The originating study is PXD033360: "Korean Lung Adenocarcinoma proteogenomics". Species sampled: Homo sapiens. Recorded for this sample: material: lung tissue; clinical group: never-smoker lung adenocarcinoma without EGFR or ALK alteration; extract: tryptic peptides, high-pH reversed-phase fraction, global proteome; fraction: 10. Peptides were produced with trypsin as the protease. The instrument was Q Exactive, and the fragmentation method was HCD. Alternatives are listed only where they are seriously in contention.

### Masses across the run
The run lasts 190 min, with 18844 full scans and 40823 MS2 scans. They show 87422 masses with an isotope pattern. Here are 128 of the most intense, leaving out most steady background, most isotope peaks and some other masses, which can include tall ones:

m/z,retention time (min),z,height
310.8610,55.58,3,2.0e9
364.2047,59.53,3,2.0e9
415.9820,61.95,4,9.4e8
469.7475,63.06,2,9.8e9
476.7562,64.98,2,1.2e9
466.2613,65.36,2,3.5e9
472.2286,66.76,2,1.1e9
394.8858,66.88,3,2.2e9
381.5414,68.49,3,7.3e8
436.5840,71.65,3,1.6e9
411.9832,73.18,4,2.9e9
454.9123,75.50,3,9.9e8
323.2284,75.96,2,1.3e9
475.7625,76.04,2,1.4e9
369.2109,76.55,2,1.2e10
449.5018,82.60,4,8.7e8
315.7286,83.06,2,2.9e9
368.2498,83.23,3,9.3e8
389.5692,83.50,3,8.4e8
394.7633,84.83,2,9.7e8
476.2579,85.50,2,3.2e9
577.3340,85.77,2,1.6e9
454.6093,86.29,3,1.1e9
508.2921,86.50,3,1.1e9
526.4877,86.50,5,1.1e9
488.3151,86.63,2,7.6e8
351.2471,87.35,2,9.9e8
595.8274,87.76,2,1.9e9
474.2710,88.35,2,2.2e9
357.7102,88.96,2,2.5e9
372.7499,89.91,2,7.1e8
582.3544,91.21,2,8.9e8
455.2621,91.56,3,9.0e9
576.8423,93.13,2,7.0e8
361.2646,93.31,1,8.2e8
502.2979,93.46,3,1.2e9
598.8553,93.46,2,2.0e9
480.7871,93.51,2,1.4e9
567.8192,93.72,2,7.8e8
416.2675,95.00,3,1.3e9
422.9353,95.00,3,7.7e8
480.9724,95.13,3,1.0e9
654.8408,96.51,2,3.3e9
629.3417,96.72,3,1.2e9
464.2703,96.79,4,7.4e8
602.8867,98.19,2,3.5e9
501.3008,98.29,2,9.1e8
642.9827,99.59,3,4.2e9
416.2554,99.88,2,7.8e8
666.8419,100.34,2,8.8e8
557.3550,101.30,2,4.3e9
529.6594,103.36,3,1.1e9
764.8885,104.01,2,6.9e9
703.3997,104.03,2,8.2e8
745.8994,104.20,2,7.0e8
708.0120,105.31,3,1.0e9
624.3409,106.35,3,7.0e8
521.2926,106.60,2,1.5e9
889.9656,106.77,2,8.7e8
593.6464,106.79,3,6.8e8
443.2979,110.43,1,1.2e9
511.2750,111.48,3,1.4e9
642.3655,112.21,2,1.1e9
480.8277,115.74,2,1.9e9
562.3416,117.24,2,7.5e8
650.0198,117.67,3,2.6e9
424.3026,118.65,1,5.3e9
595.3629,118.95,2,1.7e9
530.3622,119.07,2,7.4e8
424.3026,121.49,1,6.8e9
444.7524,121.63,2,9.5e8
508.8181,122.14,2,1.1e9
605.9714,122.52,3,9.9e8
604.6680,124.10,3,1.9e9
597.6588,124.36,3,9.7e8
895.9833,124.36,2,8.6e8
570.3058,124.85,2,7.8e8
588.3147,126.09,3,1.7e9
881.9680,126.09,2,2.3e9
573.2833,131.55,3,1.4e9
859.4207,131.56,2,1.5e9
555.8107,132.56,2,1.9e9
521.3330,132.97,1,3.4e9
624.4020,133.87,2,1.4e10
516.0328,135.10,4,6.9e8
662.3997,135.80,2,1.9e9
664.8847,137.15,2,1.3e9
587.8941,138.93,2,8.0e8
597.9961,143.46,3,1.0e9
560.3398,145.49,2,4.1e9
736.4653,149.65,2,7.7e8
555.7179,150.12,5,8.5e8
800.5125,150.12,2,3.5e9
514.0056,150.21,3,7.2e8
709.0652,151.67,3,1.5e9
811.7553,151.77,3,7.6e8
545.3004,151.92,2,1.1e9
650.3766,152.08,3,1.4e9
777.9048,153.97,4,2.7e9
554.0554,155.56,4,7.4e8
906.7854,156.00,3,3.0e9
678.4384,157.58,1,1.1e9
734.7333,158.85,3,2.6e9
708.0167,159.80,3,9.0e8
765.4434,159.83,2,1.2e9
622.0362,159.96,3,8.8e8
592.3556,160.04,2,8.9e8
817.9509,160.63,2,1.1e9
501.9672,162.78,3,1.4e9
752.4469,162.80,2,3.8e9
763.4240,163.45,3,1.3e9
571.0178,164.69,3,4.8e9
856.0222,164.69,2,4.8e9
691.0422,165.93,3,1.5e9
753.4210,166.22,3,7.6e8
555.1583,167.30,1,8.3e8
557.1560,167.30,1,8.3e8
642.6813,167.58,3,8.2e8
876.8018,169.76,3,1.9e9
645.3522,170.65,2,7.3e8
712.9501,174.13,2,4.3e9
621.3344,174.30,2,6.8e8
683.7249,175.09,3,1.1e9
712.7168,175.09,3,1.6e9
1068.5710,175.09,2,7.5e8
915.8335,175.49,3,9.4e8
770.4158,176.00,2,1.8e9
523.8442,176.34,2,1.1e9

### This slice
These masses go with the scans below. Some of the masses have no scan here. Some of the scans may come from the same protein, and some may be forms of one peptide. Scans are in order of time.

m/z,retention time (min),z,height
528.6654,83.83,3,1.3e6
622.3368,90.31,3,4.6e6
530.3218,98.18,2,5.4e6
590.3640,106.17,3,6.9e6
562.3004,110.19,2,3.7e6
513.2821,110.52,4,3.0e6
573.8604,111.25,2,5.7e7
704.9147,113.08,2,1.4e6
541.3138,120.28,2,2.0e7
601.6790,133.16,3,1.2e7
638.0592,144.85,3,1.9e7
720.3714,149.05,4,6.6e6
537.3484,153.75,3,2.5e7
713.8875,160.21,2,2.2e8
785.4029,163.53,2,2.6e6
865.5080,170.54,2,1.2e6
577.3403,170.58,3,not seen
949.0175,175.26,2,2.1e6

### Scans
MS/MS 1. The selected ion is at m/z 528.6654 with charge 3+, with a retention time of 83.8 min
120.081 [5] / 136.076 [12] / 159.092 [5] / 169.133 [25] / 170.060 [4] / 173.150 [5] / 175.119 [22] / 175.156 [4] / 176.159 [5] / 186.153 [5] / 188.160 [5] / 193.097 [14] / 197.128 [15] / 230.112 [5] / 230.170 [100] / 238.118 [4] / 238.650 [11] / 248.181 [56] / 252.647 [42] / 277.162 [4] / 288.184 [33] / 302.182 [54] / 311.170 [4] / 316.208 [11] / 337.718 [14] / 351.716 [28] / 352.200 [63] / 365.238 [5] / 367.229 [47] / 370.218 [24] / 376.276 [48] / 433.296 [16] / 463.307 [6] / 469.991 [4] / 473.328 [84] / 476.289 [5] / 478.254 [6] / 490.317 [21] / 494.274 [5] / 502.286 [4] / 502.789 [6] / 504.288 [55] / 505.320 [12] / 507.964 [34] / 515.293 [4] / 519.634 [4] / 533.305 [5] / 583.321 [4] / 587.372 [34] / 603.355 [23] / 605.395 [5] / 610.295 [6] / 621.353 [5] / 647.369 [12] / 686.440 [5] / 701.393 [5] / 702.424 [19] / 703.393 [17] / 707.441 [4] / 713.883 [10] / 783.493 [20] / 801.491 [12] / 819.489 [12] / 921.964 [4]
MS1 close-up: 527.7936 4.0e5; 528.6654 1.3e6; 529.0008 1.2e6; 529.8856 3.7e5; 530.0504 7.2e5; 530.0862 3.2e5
Annotated peaks:
y1 376.28
y2 473.33
y3 587.37
y4 686.44
y5 783.49
b1 367.23
b2 504.29
b2++ 252.65
b3 603.36
b3++ 302.18
b4 702.42
b4++ 351.72
b5 801.49
a2 476.29
internal VP-CO 169.13
internal VP 197.13
internal PVN 311.17
cleaved tag 230.17
Possible identities:
* (+229.16)-HHVVVPVNPK(+229.16), firm
From: ATP-dependent RNA helicase DDX1 (DDX1, Q92499)

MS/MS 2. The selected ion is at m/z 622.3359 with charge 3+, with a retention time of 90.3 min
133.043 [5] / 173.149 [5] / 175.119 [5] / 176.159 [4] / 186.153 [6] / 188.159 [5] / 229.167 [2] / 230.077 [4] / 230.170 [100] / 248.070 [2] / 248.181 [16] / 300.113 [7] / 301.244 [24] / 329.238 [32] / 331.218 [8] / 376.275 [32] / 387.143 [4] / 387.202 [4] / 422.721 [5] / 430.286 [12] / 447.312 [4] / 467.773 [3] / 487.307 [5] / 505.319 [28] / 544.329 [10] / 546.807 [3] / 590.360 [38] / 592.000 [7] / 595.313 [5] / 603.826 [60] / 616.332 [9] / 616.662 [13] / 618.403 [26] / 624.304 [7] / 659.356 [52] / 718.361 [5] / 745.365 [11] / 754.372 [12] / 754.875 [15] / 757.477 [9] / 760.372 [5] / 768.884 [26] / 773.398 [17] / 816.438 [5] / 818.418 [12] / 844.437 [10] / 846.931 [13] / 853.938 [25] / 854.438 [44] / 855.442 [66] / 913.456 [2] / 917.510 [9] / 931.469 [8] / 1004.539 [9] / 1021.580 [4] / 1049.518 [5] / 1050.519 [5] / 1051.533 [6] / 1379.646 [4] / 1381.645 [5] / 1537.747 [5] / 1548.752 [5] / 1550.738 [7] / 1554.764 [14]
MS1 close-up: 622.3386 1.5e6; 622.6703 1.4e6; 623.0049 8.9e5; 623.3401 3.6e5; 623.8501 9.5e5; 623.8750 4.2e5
Annotated peaks:
y1 376.28
y2 505.32
y3 618.40
y5++ 467.77
y7++ 546.81
y8++ 603.83
y10++ 718.36
y11++ 768.88
b1 329.24
b2 430.29
b3 544.33
b4 659.36
b5 773.40
b6 844.44
b7 931.47
b9++ 624.30
b11++ 745.37
y2-H2O 487.31
y4-NH3 757.48
y5-NH3 917.51
y6-NH3 1004.54
y8-NH3++ 595.31
y11-NH3++ 760.37
b7-H2O 913.46
a1 301.24
a6 816.44
precursor-H2O+++ 616.33
precursor-NH3+++ 616.66
internal ND 230.08
internal SC(+57.02) 248.07
imm(C(cam)) 133.04
cleaved tag 230.17
Possible identities:
* (+229.16)-VTNDNASC(+57.02)RLEK(+229.16), firm
From: CCN family member 2 (CCN2, P29279)

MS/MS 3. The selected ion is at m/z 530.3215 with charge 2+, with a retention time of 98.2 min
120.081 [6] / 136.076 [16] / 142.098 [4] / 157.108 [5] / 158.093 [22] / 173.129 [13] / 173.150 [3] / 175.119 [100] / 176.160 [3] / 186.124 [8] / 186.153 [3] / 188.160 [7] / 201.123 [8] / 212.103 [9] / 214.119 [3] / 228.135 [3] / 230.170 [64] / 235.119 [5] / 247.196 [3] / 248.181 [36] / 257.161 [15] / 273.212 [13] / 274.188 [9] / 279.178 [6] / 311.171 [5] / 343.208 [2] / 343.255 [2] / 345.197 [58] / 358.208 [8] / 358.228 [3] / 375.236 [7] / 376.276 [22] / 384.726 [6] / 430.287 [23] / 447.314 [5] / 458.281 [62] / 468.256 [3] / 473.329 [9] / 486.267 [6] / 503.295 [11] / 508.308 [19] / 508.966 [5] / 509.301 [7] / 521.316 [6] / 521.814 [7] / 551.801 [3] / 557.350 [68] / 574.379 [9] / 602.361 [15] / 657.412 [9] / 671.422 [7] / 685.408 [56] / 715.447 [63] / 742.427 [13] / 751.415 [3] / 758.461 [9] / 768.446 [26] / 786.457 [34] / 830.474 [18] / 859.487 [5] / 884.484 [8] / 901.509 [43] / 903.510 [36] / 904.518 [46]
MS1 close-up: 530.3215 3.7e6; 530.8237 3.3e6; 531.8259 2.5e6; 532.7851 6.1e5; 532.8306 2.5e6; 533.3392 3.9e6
Annotated peaks:
y1 175.12
y2 274.19
y3 375.24
y4 503.30
y5 602.36
y6 715.45
y6++ 358.23
b1 345.20
b2 458.28
b3 557.35
b4 685.41
b5 786.46
y1-H2O 157.11
y1-NH3 158.09
y2-NH3 257.16
y3-NH3 358.21
y4-NH3 486.27
b5-H2O 768.45
a2 430.29
a4 657.41
a5 758.46
precursor-H2O++ 521.32
precursor-NH3++ 521.81
internal TV-CO 173.13
internal TV 201.12
internal VQ 228.14
cleaved tag 230.17
Possible identities:
* (+229.16)-DIVQTVR, firm
From: Terminal nucleotidyltransferase 5C (TENT5C, Q5VWP2)

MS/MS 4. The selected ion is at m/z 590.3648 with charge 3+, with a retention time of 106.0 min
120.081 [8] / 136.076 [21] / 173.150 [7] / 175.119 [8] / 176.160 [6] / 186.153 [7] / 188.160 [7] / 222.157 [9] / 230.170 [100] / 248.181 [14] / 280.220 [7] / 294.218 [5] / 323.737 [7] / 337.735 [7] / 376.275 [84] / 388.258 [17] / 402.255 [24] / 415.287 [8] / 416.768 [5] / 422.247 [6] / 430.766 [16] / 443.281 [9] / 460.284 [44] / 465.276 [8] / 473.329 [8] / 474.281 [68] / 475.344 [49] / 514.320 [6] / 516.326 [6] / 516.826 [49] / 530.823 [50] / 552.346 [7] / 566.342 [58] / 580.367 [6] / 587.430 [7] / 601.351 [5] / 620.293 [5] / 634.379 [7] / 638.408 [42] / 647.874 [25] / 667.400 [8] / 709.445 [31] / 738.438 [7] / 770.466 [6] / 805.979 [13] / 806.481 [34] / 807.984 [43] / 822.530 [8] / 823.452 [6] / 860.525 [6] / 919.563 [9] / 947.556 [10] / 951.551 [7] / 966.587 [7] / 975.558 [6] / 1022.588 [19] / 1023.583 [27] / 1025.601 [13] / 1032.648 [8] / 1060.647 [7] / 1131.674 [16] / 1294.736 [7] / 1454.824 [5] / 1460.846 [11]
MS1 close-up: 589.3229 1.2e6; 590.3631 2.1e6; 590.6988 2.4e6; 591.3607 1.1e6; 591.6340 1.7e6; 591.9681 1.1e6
Annotated peaks:
y1 376.28
y2 475.34
y3 638.41
y4 709.45
y5 822.53
y7 966.59
b1 587.43
b1++ 294.22
b2++ 337.74
b3++ 402.26
b4 860.53
b4++ 430.77
b5 947.56
b5++ 474.28
b6 1060.65
b6++ 530.82
b7 1131.67
b7++ 566.34
b8 1294.74
b8++ 647.87
b5-H2O++ 465.28
a5 919.56
a6 1032.65
imm(Y) 136.08
cleaved tag 230.17
Possible identities:
* (+229.16)-K(+229.16)SEGSLAYVK(+229.16), firm
From: Exocyst complex component 2 (EXOC2, Q96KP1)
Probably mixed in: (+229.16)-GGVASGFK(+229.16) [z=2] - b3 443.28, b4 514.32, y3 580.37, b5 601.35, y4 667.40, y5 738.44

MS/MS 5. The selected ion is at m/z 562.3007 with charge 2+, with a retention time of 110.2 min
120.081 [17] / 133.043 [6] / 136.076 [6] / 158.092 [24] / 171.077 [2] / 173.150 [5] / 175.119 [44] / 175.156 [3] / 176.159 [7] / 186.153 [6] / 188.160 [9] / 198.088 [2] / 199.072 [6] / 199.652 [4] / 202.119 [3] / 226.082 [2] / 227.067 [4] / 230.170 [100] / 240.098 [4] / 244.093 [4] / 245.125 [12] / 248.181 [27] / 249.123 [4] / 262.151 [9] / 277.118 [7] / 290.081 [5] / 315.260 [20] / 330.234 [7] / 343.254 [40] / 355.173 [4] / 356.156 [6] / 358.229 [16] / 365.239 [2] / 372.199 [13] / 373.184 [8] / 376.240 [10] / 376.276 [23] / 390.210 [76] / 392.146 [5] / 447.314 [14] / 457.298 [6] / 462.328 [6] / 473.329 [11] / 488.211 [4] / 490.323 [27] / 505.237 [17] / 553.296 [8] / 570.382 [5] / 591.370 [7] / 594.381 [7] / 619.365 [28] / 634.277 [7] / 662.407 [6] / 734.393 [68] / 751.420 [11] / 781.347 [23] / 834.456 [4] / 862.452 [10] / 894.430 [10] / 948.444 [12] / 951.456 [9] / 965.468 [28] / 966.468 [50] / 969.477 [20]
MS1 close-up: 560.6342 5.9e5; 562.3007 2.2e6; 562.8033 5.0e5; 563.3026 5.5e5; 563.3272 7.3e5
Annotated peaks:
y1 175.12
y2 262.15
y3 390.21
y4 505.24
y5 634.28
y6 781.35
b1 343.25
b2 490.32
b3 619.37
b4 734.39
b5 862.45
y1-NH3 158.09
y2-NH3 245.13
y3-H2O 372.20
y3-NH3 373.18
y4-NH3 488.21
a1 315.26
a2 462.33
a3 591.37
a5 834.46
precursor-H2O++ 553.30
internal DQ 244.09
internal FE-CO 249.12
internal FE 277.12
internal FED 392.15
imm(F) 120.08
cleaved tag 230.17
Possible identities:
* (+229.16)-LFEDQSR, firm
From: FYVE, RhoGEF and PH domain-containing protein 5 (FGD5, Q6ZNL6)

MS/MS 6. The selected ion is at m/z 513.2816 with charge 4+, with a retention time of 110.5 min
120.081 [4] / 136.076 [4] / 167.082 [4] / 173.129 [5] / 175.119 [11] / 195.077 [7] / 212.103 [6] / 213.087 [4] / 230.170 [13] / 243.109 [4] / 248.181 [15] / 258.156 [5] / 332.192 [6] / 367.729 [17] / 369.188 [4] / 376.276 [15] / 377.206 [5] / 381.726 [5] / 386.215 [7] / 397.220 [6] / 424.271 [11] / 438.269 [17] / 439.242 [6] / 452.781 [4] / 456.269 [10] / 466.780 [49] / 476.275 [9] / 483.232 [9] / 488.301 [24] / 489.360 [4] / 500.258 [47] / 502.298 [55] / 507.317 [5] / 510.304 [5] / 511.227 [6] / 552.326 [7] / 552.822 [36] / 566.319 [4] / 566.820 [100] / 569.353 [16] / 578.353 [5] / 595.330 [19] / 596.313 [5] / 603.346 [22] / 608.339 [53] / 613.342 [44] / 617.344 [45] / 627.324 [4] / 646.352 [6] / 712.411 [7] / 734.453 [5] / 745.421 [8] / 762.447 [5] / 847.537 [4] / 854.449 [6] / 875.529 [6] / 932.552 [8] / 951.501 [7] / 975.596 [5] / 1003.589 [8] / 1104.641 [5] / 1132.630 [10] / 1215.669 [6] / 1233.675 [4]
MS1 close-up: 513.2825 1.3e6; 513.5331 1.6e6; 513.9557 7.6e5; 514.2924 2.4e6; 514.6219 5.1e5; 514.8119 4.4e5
Annotated peaks: -
Possible identities: no reliable match

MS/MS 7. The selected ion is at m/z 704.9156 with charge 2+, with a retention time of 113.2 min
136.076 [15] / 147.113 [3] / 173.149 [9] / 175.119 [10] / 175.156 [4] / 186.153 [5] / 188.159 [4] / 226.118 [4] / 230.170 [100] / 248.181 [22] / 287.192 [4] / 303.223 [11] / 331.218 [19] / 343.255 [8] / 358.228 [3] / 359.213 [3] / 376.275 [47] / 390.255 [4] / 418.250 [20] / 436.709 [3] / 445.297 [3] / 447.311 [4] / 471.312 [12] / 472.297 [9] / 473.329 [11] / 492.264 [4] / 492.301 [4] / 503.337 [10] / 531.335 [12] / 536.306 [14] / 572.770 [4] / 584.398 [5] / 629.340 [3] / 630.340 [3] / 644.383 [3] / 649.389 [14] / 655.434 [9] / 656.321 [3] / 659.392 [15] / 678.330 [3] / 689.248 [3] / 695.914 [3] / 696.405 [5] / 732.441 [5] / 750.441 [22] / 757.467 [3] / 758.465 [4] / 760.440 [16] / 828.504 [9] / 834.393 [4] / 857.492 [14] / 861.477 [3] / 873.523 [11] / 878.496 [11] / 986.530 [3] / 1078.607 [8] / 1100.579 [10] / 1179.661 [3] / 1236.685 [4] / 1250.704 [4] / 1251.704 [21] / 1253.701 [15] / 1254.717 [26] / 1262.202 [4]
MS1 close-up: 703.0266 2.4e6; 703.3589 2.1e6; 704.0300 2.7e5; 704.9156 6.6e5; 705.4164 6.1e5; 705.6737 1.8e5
Annotated peaks:
y1 376.28
y2 536.31
y3 649.39
y4 750.44
y5 878.50
y7 1078.61
b1 331.22
b2 418.25
b3 531.34
b4 659.39
b5 760.44
b6 873.52
y5-NH3 861.48
a1 303.22
a2 390.26
a3 503.34
a5 732.44
precursor-H2O++ 695.91
precursor-NH3++ 696.41
cleaved tag 230.17
Possible identities:
* (+229.16)-TSIQTLC(+57.02)K(+229.16), firm
From: TRAF3-interacting protein 1 (TRAF3IP1, Q8TDR0)

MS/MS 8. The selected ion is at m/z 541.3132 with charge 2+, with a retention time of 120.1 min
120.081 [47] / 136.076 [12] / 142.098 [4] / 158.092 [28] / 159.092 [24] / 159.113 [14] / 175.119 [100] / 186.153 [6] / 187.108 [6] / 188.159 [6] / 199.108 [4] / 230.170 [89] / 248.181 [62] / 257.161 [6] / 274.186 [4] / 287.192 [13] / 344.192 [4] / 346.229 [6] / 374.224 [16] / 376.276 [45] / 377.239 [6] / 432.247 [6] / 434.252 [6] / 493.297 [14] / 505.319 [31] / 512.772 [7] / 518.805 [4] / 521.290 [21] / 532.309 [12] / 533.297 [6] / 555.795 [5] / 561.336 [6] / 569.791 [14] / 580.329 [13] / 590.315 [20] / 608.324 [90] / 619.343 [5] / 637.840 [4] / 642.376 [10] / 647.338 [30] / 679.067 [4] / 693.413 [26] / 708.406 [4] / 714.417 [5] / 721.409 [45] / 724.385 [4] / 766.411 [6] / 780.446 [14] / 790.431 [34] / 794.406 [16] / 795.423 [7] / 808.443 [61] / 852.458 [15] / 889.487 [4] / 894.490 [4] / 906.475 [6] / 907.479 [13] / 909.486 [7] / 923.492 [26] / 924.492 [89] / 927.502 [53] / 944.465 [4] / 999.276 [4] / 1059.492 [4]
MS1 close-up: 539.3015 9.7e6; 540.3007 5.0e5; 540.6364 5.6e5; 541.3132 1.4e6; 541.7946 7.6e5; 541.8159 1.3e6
Annotated peaks:
y1 175.12
y2 274.19
y5 561.34
y6 708.41
b1 287.19
b2 374.22
b3 521.29
b4 608.32
b5 721.41
b6 808.44
y1-NH3 158.09
y2-NH3 257.16
y3-NH3 344.19
b4-H2O 590.32
b6-H2O 790.43
a2 346.23
a3 493.30
a4 580.33
a5 693.41
a6 780.45
precursor-H2O++ 532.31
internal SV-CO 159.11
internal SV 187.11
imm(F) 120.08
cleaved tag 230.17
Possible identities:
* (+229.16)-GSFSLSVR, firm
From: Tyrosine-protein kinase Lyn (LYN, P07948) (or a close relative)

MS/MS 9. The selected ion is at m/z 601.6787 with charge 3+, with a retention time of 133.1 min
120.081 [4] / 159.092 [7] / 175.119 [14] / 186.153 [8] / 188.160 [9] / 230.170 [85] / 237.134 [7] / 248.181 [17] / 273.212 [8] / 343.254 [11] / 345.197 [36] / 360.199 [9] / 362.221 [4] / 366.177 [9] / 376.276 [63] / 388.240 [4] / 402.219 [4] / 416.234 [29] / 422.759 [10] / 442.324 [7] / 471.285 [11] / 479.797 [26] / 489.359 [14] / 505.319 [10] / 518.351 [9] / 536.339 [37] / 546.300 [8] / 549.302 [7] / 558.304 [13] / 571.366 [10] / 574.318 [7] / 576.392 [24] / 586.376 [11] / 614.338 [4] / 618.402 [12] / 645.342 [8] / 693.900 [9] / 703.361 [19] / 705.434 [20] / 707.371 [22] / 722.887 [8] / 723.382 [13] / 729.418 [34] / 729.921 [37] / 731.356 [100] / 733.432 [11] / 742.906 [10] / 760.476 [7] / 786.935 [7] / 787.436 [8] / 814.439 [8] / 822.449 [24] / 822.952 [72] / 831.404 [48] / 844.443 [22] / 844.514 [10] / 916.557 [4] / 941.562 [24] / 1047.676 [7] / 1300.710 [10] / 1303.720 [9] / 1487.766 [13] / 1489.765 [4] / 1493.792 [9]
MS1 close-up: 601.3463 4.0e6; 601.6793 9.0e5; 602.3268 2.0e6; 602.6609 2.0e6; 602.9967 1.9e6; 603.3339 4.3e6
Annotated peaks:
y1 376.28
y2 489.36
y3 576.39
y4 705.43
y6++ 479.80
y7++ 536.34
y9++ 693.90
y10++ 729.42
b1 345.20
b2 416.23
b4 731.36
b5 844.44
b7++ 549.30
y5-NH3 844.51
y5-NH3++ 422.76
y6-NH3 941.56
y6-NH3++ 471.29
a2 388.24
a3 574.32
a4 703.36
imm(W) 159.09
cleaved tag 230.17
y10++ iso1 729.92
Possible identities:
* (+229.16)-DAWEIPRESIK(+229.16) picked at isotope +1, tentative
* (+229.16)-DAWEIPRESLK(+229.16) picked at isotope +1, tentative
The I/L forms fit the peaks equally well.
From: Tyrosine-protein kinase Lyn (LYN, P07948) (or a close relative)

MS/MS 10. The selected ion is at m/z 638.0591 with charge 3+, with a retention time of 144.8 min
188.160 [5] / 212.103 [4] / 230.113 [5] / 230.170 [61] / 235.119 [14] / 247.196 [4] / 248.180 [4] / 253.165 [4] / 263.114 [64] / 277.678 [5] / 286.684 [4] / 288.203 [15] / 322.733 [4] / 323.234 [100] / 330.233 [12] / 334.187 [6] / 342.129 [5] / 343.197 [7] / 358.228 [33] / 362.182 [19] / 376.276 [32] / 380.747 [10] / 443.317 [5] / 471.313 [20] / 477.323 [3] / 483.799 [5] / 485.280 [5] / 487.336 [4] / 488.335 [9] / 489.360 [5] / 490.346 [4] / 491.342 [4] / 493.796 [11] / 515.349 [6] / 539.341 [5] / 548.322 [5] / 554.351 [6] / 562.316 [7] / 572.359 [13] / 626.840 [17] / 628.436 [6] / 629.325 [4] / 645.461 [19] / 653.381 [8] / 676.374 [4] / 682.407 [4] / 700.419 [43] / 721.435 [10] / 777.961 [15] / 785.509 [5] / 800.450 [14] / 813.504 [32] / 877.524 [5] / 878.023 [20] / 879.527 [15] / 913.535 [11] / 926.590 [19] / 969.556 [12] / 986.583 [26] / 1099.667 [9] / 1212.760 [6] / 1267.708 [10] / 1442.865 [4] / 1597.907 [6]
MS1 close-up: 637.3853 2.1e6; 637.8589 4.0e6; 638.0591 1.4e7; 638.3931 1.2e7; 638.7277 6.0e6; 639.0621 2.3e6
Annotated peaks:
y1 376.28
y3 645.46
y3++ 323.23
y4++ 380.75
y6 986.58
y6++ 493.80
y7 1099.67
y8 1212.76
y10++ 721.44
b1 358.23
b2 471.31
b3 572.36
b4 700.42
b5 813.50
b6 926.59
b9 1267.71
y2-NH3 515.35
y3-NH3 628.44
y6-NH3 969.56
y6-NH3++ 485.28
b3-H2O 554.35
b4-H2O 682.41
a1 330.23
a2 443.32
a5 785.51
internal TQ-H2O 212.10
internal TQ 230.11
internal PED 342.13
internal ITQ 343.20
cleaved tag 230.17
Possible identities:
* (+229.16)-QITQLLPEDLRK(+229.16), firm
From: 5'-deoxynucleotidase HDDC2 (HDDC2, Q7Z4H3)

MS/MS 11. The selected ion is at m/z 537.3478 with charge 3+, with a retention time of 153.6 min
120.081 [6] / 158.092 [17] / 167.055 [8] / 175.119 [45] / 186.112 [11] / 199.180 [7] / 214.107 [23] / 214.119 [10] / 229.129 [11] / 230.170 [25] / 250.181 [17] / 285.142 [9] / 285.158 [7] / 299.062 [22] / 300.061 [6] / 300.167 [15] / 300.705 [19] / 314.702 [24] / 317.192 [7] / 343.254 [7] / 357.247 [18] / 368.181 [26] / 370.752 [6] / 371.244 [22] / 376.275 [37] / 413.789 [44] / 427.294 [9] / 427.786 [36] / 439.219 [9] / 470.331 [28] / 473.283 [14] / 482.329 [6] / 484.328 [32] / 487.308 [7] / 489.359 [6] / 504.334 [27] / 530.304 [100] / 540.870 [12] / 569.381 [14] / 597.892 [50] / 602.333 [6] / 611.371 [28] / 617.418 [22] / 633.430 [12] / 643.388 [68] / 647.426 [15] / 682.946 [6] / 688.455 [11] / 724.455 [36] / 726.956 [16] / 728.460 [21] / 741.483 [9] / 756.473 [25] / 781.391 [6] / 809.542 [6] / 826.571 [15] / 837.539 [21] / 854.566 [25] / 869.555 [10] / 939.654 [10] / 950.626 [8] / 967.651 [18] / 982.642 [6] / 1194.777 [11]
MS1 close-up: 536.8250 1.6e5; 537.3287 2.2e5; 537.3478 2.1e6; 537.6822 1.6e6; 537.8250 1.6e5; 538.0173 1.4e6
Annotated peaks:
y1 175.12
y3 317.19
y5 473.28
y6 530.30
y7 643.39
y8 756.47
y9 869.56
y10 982.64
b1 343.25
b2++ 250.18
b3++ 314.70
b4 741.48
b4++ 371.24
b5 854.57
b5++ 427.79
b6 967.65
b6++ 484.33
b7++ 540.87
b8++ 569.38
b9 1194.78
b9++ 597.89
b10++ 647.43
b11++ 682.95
y1-NH3 158.09
y2-NH3 229.13
y3-NH3 300.17
b2-NH3 482.33
b3-NH3 611.37
b4-NH3 724.46
b5-NH3 837.54
b6-NH3 950.63
a5 826.57
a6 939.65
internal GGV 214.12
internal GGVA 285.16
cleaved tag 230.17
Possible identities:
* (+229.16)-LRELLIIGGVAAR, firm
From: ATP-dependent RNA helicase DDX1 (DDX1, Q92499)

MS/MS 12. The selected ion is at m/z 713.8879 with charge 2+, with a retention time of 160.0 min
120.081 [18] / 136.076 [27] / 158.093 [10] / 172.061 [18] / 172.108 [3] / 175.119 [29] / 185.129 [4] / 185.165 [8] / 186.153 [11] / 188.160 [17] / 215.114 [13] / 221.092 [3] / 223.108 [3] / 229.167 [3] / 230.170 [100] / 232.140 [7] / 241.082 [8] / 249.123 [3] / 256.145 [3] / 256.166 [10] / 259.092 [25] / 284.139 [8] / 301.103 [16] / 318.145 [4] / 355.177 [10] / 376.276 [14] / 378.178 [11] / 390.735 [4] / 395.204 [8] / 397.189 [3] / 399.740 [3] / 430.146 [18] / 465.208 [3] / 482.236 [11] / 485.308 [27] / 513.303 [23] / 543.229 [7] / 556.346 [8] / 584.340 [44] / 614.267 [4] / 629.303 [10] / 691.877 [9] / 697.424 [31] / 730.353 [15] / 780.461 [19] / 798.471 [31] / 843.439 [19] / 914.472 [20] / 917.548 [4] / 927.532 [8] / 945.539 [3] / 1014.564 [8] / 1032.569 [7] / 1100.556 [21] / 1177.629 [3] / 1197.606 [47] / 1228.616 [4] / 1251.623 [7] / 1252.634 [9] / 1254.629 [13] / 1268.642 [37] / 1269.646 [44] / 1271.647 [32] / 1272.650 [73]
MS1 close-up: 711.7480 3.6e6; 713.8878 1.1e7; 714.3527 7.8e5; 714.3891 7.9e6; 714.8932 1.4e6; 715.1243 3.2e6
Annotated peaks: -
Possible identities: no peptide assigned

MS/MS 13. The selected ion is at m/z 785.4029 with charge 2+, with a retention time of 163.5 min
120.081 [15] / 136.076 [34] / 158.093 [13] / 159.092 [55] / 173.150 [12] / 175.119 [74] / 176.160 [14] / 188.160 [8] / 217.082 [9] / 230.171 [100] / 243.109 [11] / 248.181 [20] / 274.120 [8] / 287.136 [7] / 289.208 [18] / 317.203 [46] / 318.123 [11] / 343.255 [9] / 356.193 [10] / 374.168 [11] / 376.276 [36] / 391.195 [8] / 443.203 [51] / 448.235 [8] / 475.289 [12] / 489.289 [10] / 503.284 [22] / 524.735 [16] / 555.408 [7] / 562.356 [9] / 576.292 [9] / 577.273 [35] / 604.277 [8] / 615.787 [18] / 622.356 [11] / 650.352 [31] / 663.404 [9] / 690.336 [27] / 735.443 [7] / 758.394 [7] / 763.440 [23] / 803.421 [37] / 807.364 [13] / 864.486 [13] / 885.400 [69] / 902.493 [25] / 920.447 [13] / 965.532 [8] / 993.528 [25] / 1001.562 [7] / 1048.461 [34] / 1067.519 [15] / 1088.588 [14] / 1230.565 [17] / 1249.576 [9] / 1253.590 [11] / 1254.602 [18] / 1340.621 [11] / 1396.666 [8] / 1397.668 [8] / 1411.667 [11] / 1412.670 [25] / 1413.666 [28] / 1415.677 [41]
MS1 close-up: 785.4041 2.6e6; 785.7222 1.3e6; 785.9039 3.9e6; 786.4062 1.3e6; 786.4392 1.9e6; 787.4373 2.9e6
Annotated peaks:
y1 175.12
y3 391.20
y4 577.27
y6 807.36
y7 920.45
y8 1067.52
y9 1253.59
b1 317.20
b2 503.28
b3 650.35
b4 763.44
b5 864.49
b6 993.53
y1-NH3 158.09
y2-NH3 287.14
y3-NH3 374.17
a1 289.21
a2 475.29
a3 622.36
a4 735.44
a6 965.53
imm(F) 120.08
imm(W) 159.09
cleaved tag 230.17
Possible identities:
* (+229.16)-SWFLTEWSER, good
From: Thrombospondin type-1 domain-containing protein 4 (THSD4, Q6ZMP0)

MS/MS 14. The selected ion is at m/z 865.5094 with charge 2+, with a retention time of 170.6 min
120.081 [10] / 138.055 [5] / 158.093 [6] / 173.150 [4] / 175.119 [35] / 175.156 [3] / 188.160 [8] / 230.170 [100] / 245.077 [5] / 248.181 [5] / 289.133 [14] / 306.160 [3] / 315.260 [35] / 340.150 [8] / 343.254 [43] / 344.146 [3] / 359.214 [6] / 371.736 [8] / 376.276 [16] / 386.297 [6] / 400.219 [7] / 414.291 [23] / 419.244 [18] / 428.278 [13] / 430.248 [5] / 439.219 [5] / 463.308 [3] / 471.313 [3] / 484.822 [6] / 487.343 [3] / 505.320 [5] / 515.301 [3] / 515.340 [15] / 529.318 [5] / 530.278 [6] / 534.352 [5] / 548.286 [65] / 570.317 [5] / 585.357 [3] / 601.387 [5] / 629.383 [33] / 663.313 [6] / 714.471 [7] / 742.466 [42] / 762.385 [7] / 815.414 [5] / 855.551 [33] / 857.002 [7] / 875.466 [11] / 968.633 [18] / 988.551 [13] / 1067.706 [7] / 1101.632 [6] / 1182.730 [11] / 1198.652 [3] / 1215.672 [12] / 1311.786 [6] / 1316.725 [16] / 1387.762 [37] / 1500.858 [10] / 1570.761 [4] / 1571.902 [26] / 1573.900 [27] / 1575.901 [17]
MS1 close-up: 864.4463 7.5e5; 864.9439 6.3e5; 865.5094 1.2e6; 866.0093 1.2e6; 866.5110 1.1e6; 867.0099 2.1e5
Annotated peaks:
y1 175.12
y2 306.16
y3 419.24
y4 548.29
y5 663.31
y6 762.39
y7 875.47
y8 988.55
y9 1101.63
y10 1215.67
y11 1316.73
y12 1387.76
b1 343.25
b2 414.29
b3 515.34
b4 629.38
b5 742.47
b6 855.55
b7 968.63
b8 1067.71
b9 1182.73
y1-NH3 158.09
y2-NH3 289.13
y4-H2O 530.28
y10-NH3 1198.65
a1 315.26
a2 386.30
a3 487.34
a4 601.39
a5 714.47
precursor-NH3++ 857.00
internal DE 245.08
internal VDE 344.15
internal ATNI 400.22
cleaved tag 230.17
Possible identities:
* (+229.16)-IATNILLVDEIMR, firm
From: T-complex protein 1 subunit zeta (CCT6A, P40227) (or a close relative)

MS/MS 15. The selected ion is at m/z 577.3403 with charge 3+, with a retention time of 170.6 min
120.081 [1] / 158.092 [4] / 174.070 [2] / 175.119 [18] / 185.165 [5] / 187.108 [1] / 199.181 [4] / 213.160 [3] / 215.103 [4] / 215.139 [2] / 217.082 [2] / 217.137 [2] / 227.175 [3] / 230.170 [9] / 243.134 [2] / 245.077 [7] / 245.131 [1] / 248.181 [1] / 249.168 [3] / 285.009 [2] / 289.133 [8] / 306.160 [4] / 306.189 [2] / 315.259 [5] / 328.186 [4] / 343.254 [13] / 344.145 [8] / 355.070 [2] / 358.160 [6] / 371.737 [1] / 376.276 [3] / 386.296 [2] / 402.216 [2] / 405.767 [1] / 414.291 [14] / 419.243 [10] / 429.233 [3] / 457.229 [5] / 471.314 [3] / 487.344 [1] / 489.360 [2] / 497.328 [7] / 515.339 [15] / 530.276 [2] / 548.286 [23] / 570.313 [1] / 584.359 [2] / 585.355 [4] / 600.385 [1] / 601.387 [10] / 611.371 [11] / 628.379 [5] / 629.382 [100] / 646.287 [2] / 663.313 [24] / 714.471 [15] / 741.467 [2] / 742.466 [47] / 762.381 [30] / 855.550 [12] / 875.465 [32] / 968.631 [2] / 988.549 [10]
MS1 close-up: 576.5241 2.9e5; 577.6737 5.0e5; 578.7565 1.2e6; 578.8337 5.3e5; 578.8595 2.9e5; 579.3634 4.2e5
Same neutral mass as scan 14, at another charge and at about the same time. Shared peaks include that scan's y1, y2, y3, y4, y5, y6, y7 and y8.
Annotated peaks:
y1 175.12
y2 306.16
y3 419.24
y4 548.29
y5 663.31
y6 762.38
y7 875.47
y8 988.55
b1 343.25
b2 414.29
b3 515.34
b4 629.38
b5 742.47
b6 855.55
b7 968.63
y1-NH3 158.09
y2-NH3 289.13
y3-NH3 402.22
y4-H2O 530.28
y5-NH3 646.29
y7-H2O++ 429.23
b3-H2O 497.33
b4-H2O 611.37
a1 315.26
a2 386.30
a3 487.34
a4 601.39
a5 714.47
internal LV-CO 185.17
internal VD-CO 187.11
internal IL-CO 199.18
internal LV 213.16
internal VD 215.10
internal EI-CO 215.14
internal DE-CO 217.08
internal IM-CO 217.14
internal IL 227.18
internal EI 243.13
internal DE 245.08
internal IM 245.13
internal LVD 328.19
internal VDE 344.15
internal DEI 358.16
internal LVDE 457.23
cleaved tag 230.17
Possible identities:
* (+229.16)-IATNILLVDEIMR, firm
From: T-complex protein 1 subunit zeta (CCT6A, P40227) (or a close relative)

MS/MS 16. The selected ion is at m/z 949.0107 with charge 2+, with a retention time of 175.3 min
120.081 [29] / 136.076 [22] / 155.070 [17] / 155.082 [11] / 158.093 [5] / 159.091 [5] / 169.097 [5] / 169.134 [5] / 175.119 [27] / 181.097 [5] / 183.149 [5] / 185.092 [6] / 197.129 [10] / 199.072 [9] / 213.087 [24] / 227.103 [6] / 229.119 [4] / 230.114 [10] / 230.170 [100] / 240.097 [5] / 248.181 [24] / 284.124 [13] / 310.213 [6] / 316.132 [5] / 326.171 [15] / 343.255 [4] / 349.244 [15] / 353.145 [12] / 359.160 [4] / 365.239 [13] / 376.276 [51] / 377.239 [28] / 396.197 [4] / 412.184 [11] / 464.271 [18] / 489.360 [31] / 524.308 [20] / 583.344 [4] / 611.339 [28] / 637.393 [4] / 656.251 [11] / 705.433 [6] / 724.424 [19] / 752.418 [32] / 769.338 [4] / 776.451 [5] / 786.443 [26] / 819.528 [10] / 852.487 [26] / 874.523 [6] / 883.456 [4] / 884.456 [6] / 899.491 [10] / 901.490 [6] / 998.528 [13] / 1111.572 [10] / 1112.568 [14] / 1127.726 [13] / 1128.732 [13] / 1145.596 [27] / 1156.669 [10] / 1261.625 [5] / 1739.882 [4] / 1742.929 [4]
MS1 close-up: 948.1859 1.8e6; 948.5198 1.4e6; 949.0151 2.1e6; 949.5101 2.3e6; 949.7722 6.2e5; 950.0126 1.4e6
Annotated peaks:
y1 175.12
y6 786.44
y8 998.53
y9 1145.60
b1 377.24
b2 524.31
b3 637.39
b4 752.42
b5 899.49
b7 1111.57
y1-NH3 158.09
y7-H2O 883.46
y7-NH3 884.46
a1 349.24
a4 724.42
internal PDI 326.17
imm(F) 120.08
cleaved tag 230.17
Possible identities:
* (+229.16)-FFIDFPDILEQQR, good
From: Terminal nucleotidyltransferase 5C (TENT5C, Q5VWP2)

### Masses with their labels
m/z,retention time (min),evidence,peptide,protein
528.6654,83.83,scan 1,(+229.16)-HHVVVPVNPK(+229.16),DDX1
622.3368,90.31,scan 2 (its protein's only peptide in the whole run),(+229.16)-VTNDNASC(+57.02)RLEK(+229.16),CCN2 (rests on one peptide)
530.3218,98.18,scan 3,(+229.16)-DIVQTVR,TENT5C
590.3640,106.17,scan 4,(+229.16)-K(+229.16)SEGSLAYVK(+229.16),EXOC2
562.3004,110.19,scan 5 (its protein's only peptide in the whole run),(+229.16)-LFEDQSR,FGD5 (rests on one peptide)
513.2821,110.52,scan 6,not assigned,-
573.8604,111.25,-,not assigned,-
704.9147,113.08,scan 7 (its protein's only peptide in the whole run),(+229.16)-TSIQTLC(+57.02)K(+229.16),TRAF3IP1 (rests on one peptide)
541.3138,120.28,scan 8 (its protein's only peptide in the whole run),(+229.16)-GSFSLSVR,LYN (or a close relative) (rests on one peptide)
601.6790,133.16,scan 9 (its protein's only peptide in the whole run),(+229.16)-DAWEIPRESIK(+229.16) picked at isotope +1 (I or L uncertain),LYN (or a close relative) (rests on one peptide)
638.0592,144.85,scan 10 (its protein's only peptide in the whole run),(+229.16)-QITQLLPEDLRK(+229.16),HDDC2 (rests on one peptide)
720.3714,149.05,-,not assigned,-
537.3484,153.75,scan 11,(+229.16)-LRELLIIGGVAAR,DDX1
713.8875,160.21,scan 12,not assigned,-
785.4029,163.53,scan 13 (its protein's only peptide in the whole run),(+229.16)-SWFLTEWSER,THSD4 (rests on one peptide)
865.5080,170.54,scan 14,(+229.16)-IATNILLVDEIMR,CCT6A (or a close relative)
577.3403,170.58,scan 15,(+229.16)-IATNILLVDEIMR,CCT6A (or a close relative)
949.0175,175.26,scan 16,(+229.16)-FFIDFPDILEQQR,TENT5C

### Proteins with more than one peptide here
- Scans 1 and 11: 2 peptides of ATP-dependent RNA helicase DDX1 (DDX1, Q92499). These scans cover residues 318-330 and 442-451 of its 740 residues.
- Scans 3 and 16: 2 peptides of Terminal nucleotidyltransferase 5C (TENT5C, Q5VWP2). These scans cover residues 50-56 and 274-286 of its 391 residues.
- Scans 8 and 9: 2 peptides of Tyrosine-protein kinase Lyn (LYN, P07948). These scans cover residues 163-170 and 238-248 of its 512 residues. Each could also come from a close relative.